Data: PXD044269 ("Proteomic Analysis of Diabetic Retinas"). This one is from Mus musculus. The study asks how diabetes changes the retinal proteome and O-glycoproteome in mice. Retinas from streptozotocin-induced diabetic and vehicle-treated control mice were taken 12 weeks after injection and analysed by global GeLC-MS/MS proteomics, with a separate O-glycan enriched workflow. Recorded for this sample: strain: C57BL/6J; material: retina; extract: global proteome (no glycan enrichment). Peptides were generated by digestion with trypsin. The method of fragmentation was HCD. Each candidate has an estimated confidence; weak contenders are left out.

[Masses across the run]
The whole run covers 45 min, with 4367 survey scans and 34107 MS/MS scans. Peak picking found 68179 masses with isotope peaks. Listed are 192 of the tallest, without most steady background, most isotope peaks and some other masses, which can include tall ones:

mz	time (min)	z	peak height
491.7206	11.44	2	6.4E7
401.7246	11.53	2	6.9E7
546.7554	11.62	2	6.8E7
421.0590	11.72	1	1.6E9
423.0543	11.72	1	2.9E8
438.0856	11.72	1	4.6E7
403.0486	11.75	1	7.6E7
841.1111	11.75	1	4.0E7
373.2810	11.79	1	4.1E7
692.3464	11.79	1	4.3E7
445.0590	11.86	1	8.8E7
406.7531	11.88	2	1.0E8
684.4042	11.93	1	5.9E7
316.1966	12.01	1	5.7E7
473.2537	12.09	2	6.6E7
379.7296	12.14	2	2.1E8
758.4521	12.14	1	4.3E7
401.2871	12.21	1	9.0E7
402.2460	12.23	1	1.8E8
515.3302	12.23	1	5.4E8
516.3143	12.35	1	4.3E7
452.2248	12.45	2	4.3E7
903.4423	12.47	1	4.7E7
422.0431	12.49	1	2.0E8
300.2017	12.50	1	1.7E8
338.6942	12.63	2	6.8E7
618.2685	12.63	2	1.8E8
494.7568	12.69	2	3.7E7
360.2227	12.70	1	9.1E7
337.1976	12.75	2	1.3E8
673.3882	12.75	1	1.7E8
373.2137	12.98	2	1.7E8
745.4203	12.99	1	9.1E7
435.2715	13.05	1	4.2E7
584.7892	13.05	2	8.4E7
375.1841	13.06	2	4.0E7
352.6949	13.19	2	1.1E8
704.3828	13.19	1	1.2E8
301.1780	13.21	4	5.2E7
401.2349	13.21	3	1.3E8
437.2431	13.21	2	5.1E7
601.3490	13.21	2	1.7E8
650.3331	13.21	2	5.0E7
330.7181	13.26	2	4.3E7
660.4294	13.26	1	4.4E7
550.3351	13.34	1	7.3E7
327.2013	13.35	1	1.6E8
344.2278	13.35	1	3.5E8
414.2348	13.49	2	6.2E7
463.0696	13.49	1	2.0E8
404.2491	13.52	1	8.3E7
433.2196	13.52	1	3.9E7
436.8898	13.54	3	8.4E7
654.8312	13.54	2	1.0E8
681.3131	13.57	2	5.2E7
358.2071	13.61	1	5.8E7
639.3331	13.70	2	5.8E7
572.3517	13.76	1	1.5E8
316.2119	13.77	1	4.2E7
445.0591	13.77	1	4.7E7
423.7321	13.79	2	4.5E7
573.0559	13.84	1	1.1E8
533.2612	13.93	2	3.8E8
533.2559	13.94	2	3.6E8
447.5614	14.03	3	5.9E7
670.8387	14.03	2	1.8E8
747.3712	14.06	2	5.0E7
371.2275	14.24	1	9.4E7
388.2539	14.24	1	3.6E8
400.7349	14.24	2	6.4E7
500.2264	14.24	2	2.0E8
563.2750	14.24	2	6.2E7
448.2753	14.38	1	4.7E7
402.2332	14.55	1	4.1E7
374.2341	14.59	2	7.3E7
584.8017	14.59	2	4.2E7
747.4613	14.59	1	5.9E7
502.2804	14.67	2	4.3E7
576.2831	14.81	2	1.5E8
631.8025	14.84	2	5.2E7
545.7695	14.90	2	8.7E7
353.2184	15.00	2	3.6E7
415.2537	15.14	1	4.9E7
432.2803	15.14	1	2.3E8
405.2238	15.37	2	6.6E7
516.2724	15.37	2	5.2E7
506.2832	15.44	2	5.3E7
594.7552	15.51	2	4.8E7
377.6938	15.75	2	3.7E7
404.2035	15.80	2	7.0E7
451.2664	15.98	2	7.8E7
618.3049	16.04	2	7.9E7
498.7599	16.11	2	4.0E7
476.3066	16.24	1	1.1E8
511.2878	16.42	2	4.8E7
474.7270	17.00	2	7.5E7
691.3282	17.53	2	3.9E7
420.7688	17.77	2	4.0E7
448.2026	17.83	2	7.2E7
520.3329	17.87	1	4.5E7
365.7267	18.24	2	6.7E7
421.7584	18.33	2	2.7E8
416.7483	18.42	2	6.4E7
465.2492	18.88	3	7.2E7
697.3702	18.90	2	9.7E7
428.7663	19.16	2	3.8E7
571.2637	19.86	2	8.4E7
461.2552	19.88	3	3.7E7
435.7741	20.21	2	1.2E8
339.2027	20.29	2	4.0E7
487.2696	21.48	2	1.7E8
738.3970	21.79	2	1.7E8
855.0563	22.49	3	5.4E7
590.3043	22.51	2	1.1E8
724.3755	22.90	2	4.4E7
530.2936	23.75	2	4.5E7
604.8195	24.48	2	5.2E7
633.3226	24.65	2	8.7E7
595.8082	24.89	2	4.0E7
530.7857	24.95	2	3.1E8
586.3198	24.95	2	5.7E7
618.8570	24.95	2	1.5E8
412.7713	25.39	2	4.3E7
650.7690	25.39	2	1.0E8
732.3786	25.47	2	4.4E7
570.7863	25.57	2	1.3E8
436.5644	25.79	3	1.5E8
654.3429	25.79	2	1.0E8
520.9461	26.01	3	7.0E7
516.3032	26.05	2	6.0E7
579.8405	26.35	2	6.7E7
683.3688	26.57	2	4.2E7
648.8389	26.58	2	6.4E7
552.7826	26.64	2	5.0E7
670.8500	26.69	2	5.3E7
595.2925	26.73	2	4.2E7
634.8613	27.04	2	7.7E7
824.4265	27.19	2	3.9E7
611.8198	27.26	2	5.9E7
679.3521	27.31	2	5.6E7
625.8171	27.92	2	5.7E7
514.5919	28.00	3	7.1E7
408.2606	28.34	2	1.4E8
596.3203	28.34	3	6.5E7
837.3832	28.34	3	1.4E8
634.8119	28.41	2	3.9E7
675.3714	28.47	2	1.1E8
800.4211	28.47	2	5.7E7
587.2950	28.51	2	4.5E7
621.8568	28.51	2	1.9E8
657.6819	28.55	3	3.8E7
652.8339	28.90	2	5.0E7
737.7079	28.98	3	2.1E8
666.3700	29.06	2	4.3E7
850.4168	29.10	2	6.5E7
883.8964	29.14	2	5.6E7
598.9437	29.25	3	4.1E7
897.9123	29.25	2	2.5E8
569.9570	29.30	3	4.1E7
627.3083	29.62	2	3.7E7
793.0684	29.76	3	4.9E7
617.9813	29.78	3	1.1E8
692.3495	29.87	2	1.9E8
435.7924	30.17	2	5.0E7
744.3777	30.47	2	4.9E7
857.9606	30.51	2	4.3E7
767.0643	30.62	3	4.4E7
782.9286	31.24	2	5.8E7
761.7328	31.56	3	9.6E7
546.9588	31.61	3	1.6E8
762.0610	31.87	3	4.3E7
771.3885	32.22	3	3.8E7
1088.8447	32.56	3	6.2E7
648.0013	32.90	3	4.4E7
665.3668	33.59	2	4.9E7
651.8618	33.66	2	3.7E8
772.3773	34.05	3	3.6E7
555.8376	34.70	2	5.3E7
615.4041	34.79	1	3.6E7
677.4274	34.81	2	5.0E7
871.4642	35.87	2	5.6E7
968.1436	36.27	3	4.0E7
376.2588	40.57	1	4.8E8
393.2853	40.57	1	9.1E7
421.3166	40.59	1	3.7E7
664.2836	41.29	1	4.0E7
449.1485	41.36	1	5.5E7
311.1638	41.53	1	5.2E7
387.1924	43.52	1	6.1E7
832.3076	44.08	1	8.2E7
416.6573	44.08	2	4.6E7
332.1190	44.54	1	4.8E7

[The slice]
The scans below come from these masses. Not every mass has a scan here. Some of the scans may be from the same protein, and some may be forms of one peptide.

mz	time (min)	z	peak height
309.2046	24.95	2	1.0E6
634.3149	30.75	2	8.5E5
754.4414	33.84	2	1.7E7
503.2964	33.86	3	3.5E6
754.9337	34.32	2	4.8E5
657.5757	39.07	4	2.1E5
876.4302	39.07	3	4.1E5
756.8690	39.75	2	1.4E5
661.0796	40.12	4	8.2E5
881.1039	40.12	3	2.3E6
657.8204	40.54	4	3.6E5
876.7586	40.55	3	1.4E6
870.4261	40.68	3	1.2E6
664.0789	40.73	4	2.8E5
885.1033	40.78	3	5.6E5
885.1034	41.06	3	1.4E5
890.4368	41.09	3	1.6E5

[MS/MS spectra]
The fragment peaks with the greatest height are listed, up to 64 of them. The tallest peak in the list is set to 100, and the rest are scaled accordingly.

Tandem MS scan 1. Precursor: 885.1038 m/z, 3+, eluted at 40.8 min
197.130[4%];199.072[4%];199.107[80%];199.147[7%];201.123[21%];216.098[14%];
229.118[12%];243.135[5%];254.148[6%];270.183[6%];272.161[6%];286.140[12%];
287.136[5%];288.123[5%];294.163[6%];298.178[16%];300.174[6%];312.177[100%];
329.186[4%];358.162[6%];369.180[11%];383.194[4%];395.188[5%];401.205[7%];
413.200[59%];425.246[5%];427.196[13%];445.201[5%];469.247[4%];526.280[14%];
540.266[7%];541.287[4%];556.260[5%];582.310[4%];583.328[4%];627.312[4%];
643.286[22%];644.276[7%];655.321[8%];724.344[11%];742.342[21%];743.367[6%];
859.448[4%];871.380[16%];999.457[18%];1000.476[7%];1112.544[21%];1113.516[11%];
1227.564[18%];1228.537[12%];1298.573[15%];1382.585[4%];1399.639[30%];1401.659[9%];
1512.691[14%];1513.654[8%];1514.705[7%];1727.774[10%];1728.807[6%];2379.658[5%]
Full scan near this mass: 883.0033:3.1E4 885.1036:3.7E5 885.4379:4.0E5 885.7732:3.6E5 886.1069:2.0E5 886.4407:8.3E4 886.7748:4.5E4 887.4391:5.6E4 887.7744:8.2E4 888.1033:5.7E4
Best match: [Delta:H(2)C(2)]-TAVDLESLASQLTADLQEVSEDHR, probability 90%
From: Retinol-binding protein 3 (Rbp3, P49194)
Marked peaks:
- y2, 312.177
- b2, 199.107
- b4, 413.200
- y12, 1399.639
- y5, 643.286
- SL internal, 201.123
- y9, 1112.544
- y6, 742.342
- y10, 1227.564
- y8, 999.457
- y7, 871.380
- b3, 298.178
- y11, 1298.573
- SQ internal, 216.098
- b5, 526.280
- y7-18^2+, 427.196
- AVD internal, 286.140
- DL internal, 229.118
- b7-18, 724.344
- b6, 655.321
- ESLA internal, 401.205
- DLE internal, 358.162
- SLA-18 internal, 254.148
- a3, 270.183
- SLA internal, 272.161
- LE internal, 243.135
- b4-18, 395.188
- ASQ internal, 287.136

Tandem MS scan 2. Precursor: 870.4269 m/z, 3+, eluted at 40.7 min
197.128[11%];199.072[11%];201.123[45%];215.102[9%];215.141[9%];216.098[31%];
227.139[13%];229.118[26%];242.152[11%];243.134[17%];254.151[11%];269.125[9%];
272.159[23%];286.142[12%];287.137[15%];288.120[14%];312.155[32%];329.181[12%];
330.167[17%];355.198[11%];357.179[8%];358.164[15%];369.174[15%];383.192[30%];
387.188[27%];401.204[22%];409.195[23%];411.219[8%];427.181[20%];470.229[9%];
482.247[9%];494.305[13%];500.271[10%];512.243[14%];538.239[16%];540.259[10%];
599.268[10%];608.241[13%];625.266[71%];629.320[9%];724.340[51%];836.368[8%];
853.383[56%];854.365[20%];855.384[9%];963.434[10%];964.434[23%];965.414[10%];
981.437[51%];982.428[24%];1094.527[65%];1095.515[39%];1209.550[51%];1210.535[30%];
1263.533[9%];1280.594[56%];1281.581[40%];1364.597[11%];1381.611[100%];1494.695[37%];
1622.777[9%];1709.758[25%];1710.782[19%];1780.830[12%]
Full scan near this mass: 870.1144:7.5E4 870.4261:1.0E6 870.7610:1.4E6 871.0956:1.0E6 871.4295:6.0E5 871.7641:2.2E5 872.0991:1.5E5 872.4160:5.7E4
Best match: TAVDLESLASQLTADLQEVSED[Dehydrated]HR, probability 80%
From: Retinol-binding protein 3 (Rbp3, P49194), if the peptide is right
Marked peaks:
- y12, 1381.611
- y5, 625.266
- y9, 1094.527
- y11, 1280.594
- y7, 853.383
- y6, 724.340
- y8, 981.437
- y10, 1209.550
- SL internal, 201.123
- y13, 1494.695
- LES-18 internal, 312.155
- SQ internal, 216.098
- b4, 387.188
- DL internal, 229.118
- y3, 409.195
- b3, 272.159
- ESLA internal, 401.204
- LES internal, 330.167
- LE internal, 243.134
- y4, 538.239
- ASQ internal, 287.137
- b4-18, 369.174
- DLE internal, 358.164
- TAD internal, 288.120
- y5-17, 608.241
- y16, 1780.830
- SQL internal, 329.181
- AVD internal, 286.142
- QL internal, 242.152
- y12-17, 1364.597
- b3-18, 254.151
- y8-18, 963.434
- b5, 500.271
- VD internal, 215.102
- ASQ-18 internal, 269.125
- b6, 629.320
- y14, 1622.777
- DLQ internal, 357.179
- y7-17, 836.368

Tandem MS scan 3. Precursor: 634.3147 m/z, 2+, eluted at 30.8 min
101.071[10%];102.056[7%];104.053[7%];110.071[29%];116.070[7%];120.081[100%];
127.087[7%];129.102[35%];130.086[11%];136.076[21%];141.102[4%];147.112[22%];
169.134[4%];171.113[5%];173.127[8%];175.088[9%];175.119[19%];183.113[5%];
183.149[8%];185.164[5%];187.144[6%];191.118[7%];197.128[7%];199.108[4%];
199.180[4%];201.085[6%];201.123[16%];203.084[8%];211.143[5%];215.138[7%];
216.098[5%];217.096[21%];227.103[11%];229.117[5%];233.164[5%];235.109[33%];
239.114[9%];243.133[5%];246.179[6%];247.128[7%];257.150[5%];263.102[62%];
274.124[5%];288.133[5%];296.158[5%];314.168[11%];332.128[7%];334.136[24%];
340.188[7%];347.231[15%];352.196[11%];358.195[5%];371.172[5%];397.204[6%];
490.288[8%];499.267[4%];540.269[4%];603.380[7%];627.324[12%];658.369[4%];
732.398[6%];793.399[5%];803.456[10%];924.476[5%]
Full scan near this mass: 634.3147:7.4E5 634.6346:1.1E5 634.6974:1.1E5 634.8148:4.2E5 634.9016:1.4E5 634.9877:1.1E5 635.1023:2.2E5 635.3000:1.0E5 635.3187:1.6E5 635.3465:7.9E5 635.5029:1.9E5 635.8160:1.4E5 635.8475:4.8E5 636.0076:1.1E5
Best match: FDAMAELE[Methyl]TVK, probability 90%
From: Retinol-binding protein 3 (Rbp3, P49194)
Marked peaks:
- imm F, 120.081
- b2, 263.102
- y1-18, 129.102
- a2, 235.109
- b3, 334.136
- y1, 147.112
- TV internal, 201.123
- y3, 347.231
- y1-17, 130.086
- y7, 803.456
- AM-28 internal, 175.088
- TV-28 internal, 173.127
- y4, 490.288
- AM internal, 203.084
- imm E, 102.056
- imm M, 104.053
- y5, 603.380
- EL-28 internal, 215.138
- MAE internal, 332.128
- AE internal, 201.085
- y2, 246.179
- EL internal, 243.133
- LE[Methyl] internal, 257.150
- TV-18 internal, 183.113
- y6-17^2+, 358.195
- AMA internal, 274.124

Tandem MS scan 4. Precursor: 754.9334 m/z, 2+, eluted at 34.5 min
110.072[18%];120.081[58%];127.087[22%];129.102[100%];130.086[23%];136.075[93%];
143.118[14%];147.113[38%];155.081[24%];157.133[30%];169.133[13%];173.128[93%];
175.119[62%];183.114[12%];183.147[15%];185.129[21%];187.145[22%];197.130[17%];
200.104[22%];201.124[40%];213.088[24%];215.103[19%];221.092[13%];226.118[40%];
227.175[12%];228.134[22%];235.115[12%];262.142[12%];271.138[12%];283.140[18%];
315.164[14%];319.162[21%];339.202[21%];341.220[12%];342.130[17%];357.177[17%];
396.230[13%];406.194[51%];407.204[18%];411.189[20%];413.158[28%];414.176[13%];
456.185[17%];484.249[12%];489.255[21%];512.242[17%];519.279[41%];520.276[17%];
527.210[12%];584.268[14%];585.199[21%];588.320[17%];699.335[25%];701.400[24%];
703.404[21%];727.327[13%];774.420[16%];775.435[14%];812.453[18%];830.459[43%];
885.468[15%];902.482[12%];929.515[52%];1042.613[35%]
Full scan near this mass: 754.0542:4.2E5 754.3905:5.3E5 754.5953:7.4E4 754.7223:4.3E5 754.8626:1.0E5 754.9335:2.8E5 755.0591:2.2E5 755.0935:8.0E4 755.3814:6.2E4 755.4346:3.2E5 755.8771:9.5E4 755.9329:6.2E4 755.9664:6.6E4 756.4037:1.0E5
Best match: AIGPQLVQ[Deamidated]LVWQR, probability 99%
From: Retinol-binding protein 3 (Rbp3, P49194)
Marked peaks:
- y1, 175.119
- y7, 929.515
- y6, 830.459
- y8, 1042.613
- a2, 157.133
- y5, 701.400
- b4, 339.202
- b2, 185.129
- y3, 489.255
- y4, 588.320

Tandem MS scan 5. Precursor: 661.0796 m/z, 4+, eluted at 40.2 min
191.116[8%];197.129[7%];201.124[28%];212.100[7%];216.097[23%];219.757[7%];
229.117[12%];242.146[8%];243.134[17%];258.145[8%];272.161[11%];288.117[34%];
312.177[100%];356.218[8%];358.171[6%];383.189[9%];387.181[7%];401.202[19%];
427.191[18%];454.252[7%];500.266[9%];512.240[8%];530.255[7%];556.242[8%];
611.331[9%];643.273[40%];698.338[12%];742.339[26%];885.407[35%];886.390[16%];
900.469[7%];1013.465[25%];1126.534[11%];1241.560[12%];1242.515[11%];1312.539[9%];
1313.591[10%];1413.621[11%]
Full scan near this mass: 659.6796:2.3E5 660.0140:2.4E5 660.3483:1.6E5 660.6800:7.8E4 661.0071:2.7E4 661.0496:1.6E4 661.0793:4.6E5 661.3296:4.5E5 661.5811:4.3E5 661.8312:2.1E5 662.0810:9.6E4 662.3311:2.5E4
Against scan 1, this peptide measures about 12.00 Da lighter. Shared peaks include that scan's y2, y5 and y6.
Best match: TAVDLESLASQLTADLQE[Methyl]VSEDHR, probability 90%
From: Retinol-binding protein 3 (Rbp3, P49194)
Marked peaks:
- y2, 312.177
- y5, 643.273
- y7, 885.407
- TAD internal, 288.117
- y6, 742.339
- y8, 1013.465
- SQ internal, 216.097
- ESLA internal, 401.202
- LE internal, 243.134
- y10, 1241.560
- DL internal, 229.117
- b7-18, 698.338
- y9, 1126.534
- y12, 1413.621
- b3, 272.161
- b5, 500.266
- QL internal, 242.146
- y4, 556.242
- b4, 387.181
- b9, 900.469

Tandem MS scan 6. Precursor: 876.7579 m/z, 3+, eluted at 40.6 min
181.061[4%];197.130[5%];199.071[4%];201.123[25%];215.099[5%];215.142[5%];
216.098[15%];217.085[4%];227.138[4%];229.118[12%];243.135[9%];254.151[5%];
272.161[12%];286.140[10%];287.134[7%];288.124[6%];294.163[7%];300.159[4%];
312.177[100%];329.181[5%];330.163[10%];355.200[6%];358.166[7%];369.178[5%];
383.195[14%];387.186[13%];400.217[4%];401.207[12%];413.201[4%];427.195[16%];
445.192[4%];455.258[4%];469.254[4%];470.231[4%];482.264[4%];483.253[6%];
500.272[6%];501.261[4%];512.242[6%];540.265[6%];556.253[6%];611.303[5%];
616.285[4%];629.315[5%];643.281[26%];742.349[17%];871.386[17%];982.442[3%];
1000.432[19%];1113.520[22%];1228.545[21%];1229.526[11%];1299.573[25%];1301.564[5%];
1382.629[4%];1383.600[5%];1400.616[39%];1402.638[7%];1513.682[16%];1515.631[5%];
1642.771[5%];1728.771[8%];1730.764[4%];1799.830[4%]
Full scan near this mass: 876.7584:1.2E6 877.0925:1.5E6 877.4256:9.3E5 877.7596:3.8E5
Relative to scan 5, this peptide measures about 13.04 Da lighter. The peaks in common include scan 5's b3, b4, b5, y2, y4, y5 and y6. Moved by the same mass: scan 5's y8 to 1000.432, y9 to 1113.520, y10 to 1228.545.
Best match: TAVDLESLASQLTADLQ[Deamidated]EVSEDHR, probability 98%
From: Retinol-binding protein 3 (Rbp3, P49194)
Marked peaks:
- y2, 312.177
- y12, 1400.616
- y5, 643.281
- SL internal, 201.123
- y11, 1299.573
- y9, 1113.520
- y10, 1228.545
- y8, 1000.432
- y6, 742.349
- y7, 871.386
- y7-18^2+, 427.195
- SQ internal, 216.098
- b4, 387.186
- DL internal, 229.118
- b3, 272.161
- AVD internal, 286.140
- LE internal, 243.135
- y15, 1728.771
- ASQ internal, 287.134
- b5, 500.272
- y4, 556.253
- b4-18, 369.178
- b3-18, 254.151
- b6-18, 611.303
- y12-17, 1383.600
- b6, 629.315
- SQL internal, 329.181
- y12-18, 1382.629
- DLES internal, 445.192
- LASQ internal, 400.217
- y16, 1799.830
- b5-18, 482.264

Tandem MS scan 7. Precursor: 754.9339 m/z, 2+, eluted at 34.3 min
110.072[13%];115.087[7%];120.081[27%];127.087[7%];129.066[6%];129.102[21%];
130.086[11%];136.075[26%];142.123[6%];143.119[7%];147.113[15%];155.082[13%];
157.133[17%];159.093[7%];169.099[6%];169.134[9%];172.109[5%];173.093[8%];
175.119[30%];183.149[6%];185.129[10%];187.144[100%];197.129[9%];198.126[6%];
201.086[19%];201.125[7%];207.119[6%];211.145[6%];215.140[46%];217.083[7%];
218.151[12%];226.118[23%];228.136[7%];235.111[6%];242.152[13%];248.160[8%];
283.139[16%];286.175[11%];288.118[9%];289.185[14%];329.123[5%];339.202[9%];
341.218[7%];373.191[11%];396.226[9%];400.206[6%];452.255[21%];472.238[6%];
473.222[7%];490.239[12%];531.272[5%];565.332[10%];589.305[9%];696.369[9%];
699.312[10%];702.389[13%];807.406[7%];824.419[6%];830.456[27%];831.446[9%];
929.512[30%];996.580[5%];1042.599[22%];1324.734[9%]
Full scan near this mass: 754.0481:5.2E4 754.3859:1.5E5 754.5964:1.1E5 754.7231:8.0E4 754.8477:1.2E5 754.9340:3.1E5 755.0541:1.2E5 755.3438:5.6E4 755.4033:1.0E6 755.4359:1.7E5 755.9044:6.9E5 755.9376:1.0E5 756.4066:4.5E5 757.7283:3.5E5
The same precursor as scan 4 and at about the same time. A modification may sit on another residue here, which would move the fragments between the two sites. The peaks in common include scan 4's b2, b4, y1, y6, y7 and y8.
Best match: AIGPQLVQLVWQ[Deamidated]R, probability 98%
From: Retinol-binding protein 3 (Rbp3, P49194)
Marked peaks:
- y1, 175.119
- y7, 929.512
- y6, 830.456
- y8, 1042.599
- a2, 157.133
- GPQ internal, 283.139
- y5, 702.389
- b3, 242.152
- y3, 490.239
- b2, 185.129
- b4, 339.202
- y11, 1324.734
- y4, 589.305
- IGPQ internal, 396.226
- QLV internal, 341.218
- y3-17, 473.222
- imm W, 159.093

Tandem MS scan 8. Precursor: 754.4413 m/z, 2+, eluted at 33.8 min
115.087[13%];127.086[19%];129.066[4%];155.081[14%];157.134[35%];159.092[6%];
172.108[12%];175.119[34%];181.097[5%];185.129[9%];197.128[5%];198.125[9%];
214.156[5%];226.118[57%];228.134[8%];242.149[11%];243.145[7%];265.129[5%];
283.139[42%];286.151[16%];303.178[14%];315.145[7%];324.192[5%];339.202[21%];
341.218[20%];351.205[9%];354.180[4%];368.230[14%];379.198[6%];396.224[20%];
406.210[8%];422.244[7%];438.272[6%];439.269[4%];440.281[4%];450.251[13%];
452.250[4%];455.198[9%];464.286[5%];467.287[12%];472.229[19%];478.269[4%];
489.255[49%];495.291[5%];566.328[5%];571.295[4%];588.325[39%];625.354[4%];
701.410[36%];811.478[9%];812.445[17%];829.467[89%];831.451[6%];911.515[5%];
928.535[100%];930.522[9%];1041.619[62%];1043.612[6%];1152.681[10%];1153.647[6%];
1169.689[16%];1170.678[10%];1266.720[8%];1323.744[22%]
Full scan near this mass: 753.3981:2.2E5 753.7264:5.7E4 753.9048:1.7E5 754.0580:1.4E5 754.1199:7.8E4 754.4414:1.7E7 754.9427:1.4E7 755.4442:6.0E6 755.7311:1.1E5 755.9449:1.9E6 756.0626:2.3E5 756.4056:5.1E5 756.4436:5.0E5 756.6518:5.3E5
Against scan 4, the neutral mass is about 0.98 Da lighter. Recurring here: that scan's b2, b4, y1, y3, y4 and y5. Moved by the same mass: scan 4's y6 to 829.467, y7 to 928.535, y8 to 1041.619.
Best match: AIGPQLVQLVWQR, probability 99%
From: Retinol-binding protein 3 (Rbp3, P49194)
Marked peaks:
- y7, 928.535
- y6, 829.467
- y8, 1041.619
- PQ internal, 226.118
- y3, 489.255
- GPQ internal, 283.139
- y4, 588.325
- y5, 701.410
- a2, 157.134
- y1, 175.119
- y11, 1323.744
- b4, 339.202
- IGPQ internal, 396.224
- QLV internal, 341.218
- y3-17, 472.229
- GP-28 internal, 127.086
- y6-17, 812.445
- y9, 1169.689
- y2-17, 286.151
- GP internal, 155.081
- y2, 303.178
- b3, 242.149
- b2, 185.129
- PQ-28 internal, 198.125
- y10, 1266.720
- VQ internal, 228.134
- WQ internal, 315.145
- imm W, 159.092
- PQLV internal, 438.272
- PQLVQ internal, 566.328
- a3, 214.156
- y7-17, 911.515
- y10-17^2+, 625.354
- y4-17, 571.295

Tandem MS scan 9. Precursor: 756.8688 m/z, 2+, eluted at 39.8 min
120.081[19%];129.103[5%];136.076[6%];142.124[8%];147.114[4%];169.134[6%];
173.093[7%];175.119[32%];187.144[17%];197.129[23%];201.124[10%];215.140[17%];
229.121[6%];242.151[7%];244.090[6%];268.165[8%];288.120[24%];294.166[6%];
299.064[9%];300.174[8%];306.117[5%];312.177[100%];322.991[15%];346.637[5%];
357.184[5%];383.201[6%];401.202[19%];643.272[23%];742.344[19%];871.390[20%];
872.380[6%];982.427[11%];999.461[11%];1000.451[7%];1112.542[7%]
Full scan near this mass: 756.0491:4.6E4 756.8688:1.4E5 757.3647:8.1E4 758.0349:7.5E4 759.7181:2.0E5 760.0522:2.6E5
Against scan 6, the neutral mass is about 1115.53 Da lighter. Recurring here: scan 6's y2, y5, y6 and y7.
Best match: LTADLQEVSEDHR, probability 99%
From: Retinol-binding protein 3 (Rbp3, P49194)
Marked peaks:
- y2, 312.177
- y1, 175.119
- TAD internal, 288.120
- b2-18, 197.129
- y5, 643.272
- y7, 871.390
- b4, 401.202
- y6, 742.344
- a2, 187.144
- b2, 215.140
- y8, 999.461
- y8-17, 982.427
- b3-18, 268.165
- y9, 1112.542
- LQ internal, 242.151
- TA internal, 173.093
- y2-18, 294.166

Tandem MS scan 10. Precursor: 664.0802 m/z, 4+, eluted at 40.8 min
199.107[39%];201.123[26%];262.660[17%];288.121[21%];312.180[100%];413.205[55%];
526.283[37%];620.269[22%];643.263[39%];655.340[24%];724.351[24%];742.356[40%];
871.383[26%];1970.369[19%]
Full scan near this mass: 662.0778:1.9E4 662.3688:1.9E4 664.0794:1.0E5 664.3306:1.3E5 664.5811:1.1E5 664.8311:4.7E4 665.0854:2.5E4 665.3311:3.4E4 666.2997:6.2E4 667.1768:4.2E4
Best match: [Delta:H(2)C(2)]-TAVDLESLASQLTADLQEVSEDHR, probability 40%
From: Retinol-binding protein 3 (Rbp3, P49194), if the peptide is right
Marked peaks:
- y2, 312.180
- b4, 413.205
- b7, 742.356
- b2, 199.107
- b5, 526.283
- SL internal, 201.123
- y7, 871.383
- b7-18, 724.351
- b6, 655.340
- TAD internal, 288.121

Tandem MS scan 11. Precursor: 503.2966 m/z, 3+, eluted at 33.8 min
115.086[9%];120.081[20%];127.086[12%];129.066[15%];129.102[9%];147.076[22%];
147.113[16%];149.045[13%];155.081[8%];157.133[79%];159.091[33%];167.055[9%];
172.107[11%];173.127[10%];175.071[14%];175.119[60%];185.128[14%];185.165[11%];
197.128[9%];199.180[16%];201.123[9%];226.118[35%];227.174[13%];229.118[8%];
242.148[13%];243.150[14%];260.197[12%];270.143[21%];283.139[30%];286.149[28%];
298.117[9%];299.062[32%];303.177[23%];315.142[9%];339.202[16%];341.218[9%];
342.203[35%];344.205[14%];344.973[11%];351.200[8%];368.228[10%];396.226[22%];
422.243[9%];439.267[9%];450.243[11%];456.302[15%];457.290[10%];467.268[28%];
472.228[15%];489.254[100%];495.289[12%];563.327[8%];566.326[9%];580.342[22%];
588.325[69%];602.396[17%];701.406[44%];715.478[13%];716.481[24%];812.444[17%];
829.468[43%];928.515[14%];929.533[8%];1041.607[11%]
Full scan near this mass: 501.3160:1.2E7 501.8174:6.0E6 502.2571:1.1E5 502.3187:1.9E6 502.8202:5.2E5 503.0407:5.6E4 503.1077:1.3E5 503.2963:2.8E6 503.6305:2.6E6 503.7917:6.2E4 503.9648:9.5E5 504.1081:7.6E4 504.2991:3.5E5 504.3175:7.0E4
The same neutral mass as scan 8, at another charge and at about the same time. Shared peaks include that scan's b4, y1, y2, y3, y4, y5, y6 and y8.
Best match: AIGPQLVQLVWQR, probability 99%
From: Retinol-binding protein 3 (Rbp3, P49194)
Marked peaks:
- y3, 489.254
- a2, 157.133
- y4, 588.325
- y1, 175.119
- y5, 701.406
- y6, 829.468
- PQ internal, 226.118
- imm W, 159.091
- GPQ internal, 283.139
- y2-17, 286.149
- y2, 303.177
- IGPQ internal, 396.226
- b6, 580.342
- y6-17, 812.444
- b4, 339.202
- y3-17, 472.228
- b2, 185.128
- b3, 242.148
- GP-28 internal, 127.086
- y8, 1041.607
- PQLVQ internal, 566.326
- QLV internal, 341.218
- WQ internal, 315.142
- GP internal, 155.081

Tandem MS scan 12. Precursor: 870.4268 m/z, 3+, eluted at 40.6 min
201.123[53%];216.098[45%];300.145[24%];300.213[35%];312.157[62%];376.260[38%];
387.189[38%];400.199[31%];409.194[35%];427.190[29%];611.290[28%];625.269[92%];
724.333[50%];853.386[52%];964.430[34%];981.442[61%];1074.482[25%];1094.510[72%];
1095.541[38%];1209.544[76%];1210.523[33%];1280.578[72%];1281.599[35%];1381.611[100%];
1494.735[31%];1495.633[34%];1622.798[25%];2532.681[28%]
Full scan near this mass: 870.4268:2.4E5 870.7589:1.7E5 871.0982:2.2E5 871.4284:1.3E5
Compared with scan 6, this peptide measures about 18.99 Da lighter. The peaks in common include that scan's b4. Shifted by that mass: that scan's y8 to 981.442, y9 to 1094.510, y10 to 1209.544, y11 to 1280.578, y12 to 1381.611.
Best match: TAVDLESLASQLTADLQEVSED[Dehydrated]HR, probability 80%
From: Retinol-binding protein 3 (Rbp3, P49194), if the peptide is right
Marked peaks:
- y12, 1381.611
- y5, 625.269
- y10, 1209.544
- y9, 1094.510
- y11, 1280.578
- y8, 981.442
- SL internal, 201.123
- y7, 853.386
- y6, 724.333
- SQ internal, 216.098
- b4, 387.189
- y3, 409.194
- y8-17, 964.430
- y13, 1494.735
- y7^2+, 427.190
- y14, 1622.798

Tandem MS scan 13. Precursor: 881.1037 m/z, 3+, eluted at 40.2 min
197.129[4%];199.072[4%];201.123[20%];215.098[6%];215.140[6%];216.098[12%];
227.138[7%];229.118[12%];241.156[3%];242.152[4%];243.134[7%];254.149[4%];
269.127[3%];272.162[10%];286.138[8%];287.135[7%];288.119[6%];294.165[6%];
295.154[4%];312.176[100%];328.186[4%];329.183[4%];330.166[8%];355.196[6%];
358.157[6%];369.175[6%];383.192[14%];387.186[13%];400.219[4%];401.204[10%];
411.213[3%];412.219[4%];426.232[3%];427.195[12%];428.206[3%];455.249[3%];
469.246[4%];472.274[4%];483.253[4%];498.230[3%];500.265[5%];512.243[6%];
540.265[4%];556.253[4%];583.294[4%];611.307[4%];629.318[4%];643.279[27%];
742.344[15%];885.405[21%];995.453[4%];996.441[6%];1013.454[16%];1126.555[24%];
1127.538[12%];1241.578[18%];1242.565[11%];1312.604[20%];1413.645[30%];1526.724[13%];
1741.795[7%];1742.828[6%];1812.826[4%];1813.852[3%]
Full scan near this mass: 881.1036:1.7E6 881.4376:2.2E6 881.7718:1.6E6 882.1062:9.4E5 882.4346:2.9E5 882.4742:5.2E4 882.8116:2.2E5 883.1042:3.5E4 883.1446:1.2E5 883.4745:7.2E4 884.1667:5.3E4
Same neutral mass as scan 5, in a different charge state and at about the same time. The peaks in common include that scan's y4, y5, y6, y7, y8, y9, y10 and y12.
Best match: TAVDLESLASQLTADLQE[Methyl]VSEDHR, probability 90%
From: Retinol-binding protein 3 (Rbp3, P49194)
Marked peaks:
- y2, 312.176
- y12, 1413.645
- y5, 643.279
- y9, 1126.555
- y7, 885.405
- y11, 1312.604
- SL internal, 201.123
- y10, 1241.578
- y8, 1013.454
- y6, 742.344
- y13, 1526.724
- b4, 387.186
- DL internal, 229.118
- SQ internal, 216.098
- ESLA internal, 401.204
- b3, 272.162
- LES internal, 330.166
- AVD internal, 286.138
- ASQ internal, 287.135
- LE internal, 243.134
- y2-18, 294.165
- LT internal, 215.140
- y8-17, 996.441
- b4-18, 369.175
- TAD internal, 288.119
- b5, 500.265
- y4, 556.253
- LASQ internal, 400.219
- b3-18, 254.149
- SQL internal, 329.183
- a5, 472.274
- y2-17, 295.154
- b6, 629.318
- y8-18, 995.453
- LT-18 internal, 197.129
- b6-18, 611.307
- VDL internal, 328.186
- y8-18^2+, 498.230

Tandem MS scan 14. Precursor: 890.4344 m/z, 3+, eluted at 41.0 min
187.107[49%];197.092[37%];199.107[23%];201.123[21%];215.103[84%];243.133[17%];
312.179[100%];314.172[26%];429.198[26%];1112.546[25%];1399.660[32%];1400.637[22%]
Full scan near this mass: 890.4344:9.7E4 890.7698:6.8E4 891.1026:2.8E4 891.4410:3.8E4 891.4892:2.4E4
Best match: [Acetyl]-TAVDLESLASQLTADLQEVSEDHR, probability 40%
From: Retinol-binding protein 3 (Rbp3, P49194), if the peptide is right
Marked peaks:
- y2, 312.179
- b2, 215.103
- a2, 187.107
- b2-18, 197.092
- y12, 1399.660
- b4, 429.198
- b3, 314.172
- y9, 1112.546
- SL internal, 201.123
- LE internal, 243.133

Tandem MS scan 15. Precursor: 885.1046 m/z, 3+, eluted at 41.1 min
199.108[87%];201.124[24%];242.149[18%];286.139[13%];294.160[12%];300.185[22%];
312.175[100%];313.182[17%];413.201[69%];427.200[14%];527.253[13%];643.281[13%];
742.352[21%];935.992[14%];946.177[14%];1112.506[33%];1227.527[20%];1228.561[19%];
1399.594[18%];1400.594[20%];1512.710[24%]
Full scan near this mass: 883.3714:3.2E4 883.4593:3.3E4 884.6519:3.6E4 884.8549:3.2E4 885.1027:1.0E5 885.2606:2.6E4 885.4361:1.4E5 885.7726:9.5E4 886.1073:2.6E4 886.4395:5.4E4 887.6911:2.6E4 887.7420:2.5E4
Best match: [Delta:H(2)C(2)]-TAVDLESLASQLTADLQEVSEDHR, probability 40%
From: Retinol-binding protein 3 (Rbp3, P49194), if the peptide is right
Marked peaks:
- y2, 312.175
- b2, 199.108
- b4, 413.201
- y9, 1112.506
- y13, 1512.710
- b7, 742.352
- y10, 1227.527
- QL internal, 242.149
- y3, 427.200
- y5, 643.281
- AVD internal, 286.139

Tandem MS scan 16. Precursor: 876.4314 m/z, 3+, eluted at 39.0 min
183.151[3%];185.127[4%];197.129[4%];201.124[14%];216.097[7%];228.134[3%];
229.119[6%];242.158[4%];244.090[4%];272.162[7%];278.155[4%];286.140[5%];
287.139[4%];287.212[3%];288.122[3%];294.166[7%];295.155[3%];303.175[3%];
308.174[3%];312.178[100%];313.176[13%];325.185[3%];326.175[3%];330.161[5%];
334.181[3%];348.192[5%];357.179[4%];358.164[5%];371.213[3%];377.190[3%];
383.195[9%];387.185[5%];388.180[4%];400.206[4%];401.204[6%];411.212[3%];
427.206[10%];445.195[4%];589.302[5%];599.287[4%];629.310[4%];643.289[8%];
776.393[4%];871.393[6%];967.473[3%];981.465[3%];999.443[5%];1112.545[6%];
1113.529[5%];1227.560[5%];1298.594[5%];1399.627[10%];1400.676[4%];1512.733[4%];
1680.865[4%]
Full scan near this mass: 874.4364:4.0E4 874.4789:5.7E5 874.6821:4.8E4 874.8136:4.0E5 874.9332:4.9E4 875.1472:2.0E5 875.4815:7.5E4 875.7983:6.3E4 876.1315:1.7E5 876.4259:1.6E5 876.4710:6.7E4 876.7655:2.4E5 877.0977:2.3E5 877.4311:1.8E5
Relative to scan 6, this peptide measures about 0.98 Da lighter. Recurring here: scan 6's b3, b4, b6, y2, y5 and y7. Moved by the same mass: scan 6's y8 to 999.443, y9 to 1112.545, y10 to 1227.560, y11 to 1298.594, y12 to 1399.627.
Best match: TAVDLESLASQLTADLQEVSEDHR, probability 98%
From: Retinol-binding protein 3 (Rbp3, P49194)
Marked peaks:
- y2, 312.178
- SL internal, 201.124
- y3, 427.206
- y12, 1399.627
- y5, 643.289
- SQ internal, 216.097
- b3, 272.162
- y2-18, 294.166
- DL internal, 229.119
- ESLA internal, 401.204
- y9, 1112.545
- y7, 871.393
- y10, 1227.560
- DLE internal, 358.164
- y8, 999.443
- y11, 1298.594
- AVD internal, 286.140
- b4, 387.185
- b6, 629.310
- DLQ internal, 357.179
- DLES internal, 445.195
- LA internal, 185.127
- y13, 1512.733
- y2-17, 295.155

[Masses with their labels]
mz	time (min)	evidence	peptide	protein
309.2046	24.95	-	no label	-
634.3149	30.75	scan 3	FDAMAELE[Methyl]TVK	Rbp3
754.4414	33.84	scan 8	AIGPQLVQLVWQR	Rbp3
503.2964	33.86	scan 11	AIGPQLVQLVWQR	Rbp3
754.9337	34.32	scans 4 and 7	AIGPQLVQ[Deamidated]LVWQR	Rbp3
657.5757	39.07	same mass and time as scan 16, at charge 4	TAVDLESLASQLTADLQEVSEDHR	Rbp3
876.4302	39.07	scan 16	TAVDLESLASQLTADLQEVSEDHR	Rbp3
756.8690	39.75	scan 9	LTADLQEVSEDHR	Rbp3
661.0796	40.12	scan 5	TAVDLESLASQLTADLQE[Methyl]VSEDHR	Rbp3
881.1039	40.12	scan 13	TAVDLESLASQLTADLQE[Methyl]VSEDHR	Rbp3
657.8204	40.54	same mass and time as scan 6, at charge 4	TAVDLESLASQLTADLQ[Deamidated]EVSEDHR	Rbp3
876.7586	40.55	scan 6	TAVDLESLASQLTADLQ[Deamidated]EVSEDHR	Rbp3
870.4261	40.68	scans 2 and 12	TAVDLESLASQLTADLQEVSED[Dehydrated]HR (uncertain)	Rbp3, if the peptide is right
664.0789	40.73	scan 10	[Delta:H(2)C(2)]-TAVDLESLASQLTADLQEVSEDHR (only a guess)	Rbp3, if the peptide is right
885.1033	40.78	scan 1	[Delta:H(2)C(2)]-TAVDLESLASQLTADLQEVSEDHR	Rbp3
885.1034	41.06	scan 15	[Delta:H(2)C(2)]-TAVDLESLASQLTADLQEVSEDHR (only a guess)	Rbp3, if the peptide is right
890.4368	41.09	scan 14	[Acetyl]-TAVDLESLASQLTADLQEVSEDHR (only a guess)	Rbp3, if the peptide is right

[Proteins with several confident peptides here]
- Scans 1, 3, 4, 5, 6, 7, 8, 9, 11, 13 and 16: 4 peptides of Retinol-binding protein 3 (Rbp3, P49194). These scans cover residues 673-696 and 746-769 of its 1234 residues. Scans 2, 10, 12, 14 and 15 may belong here too.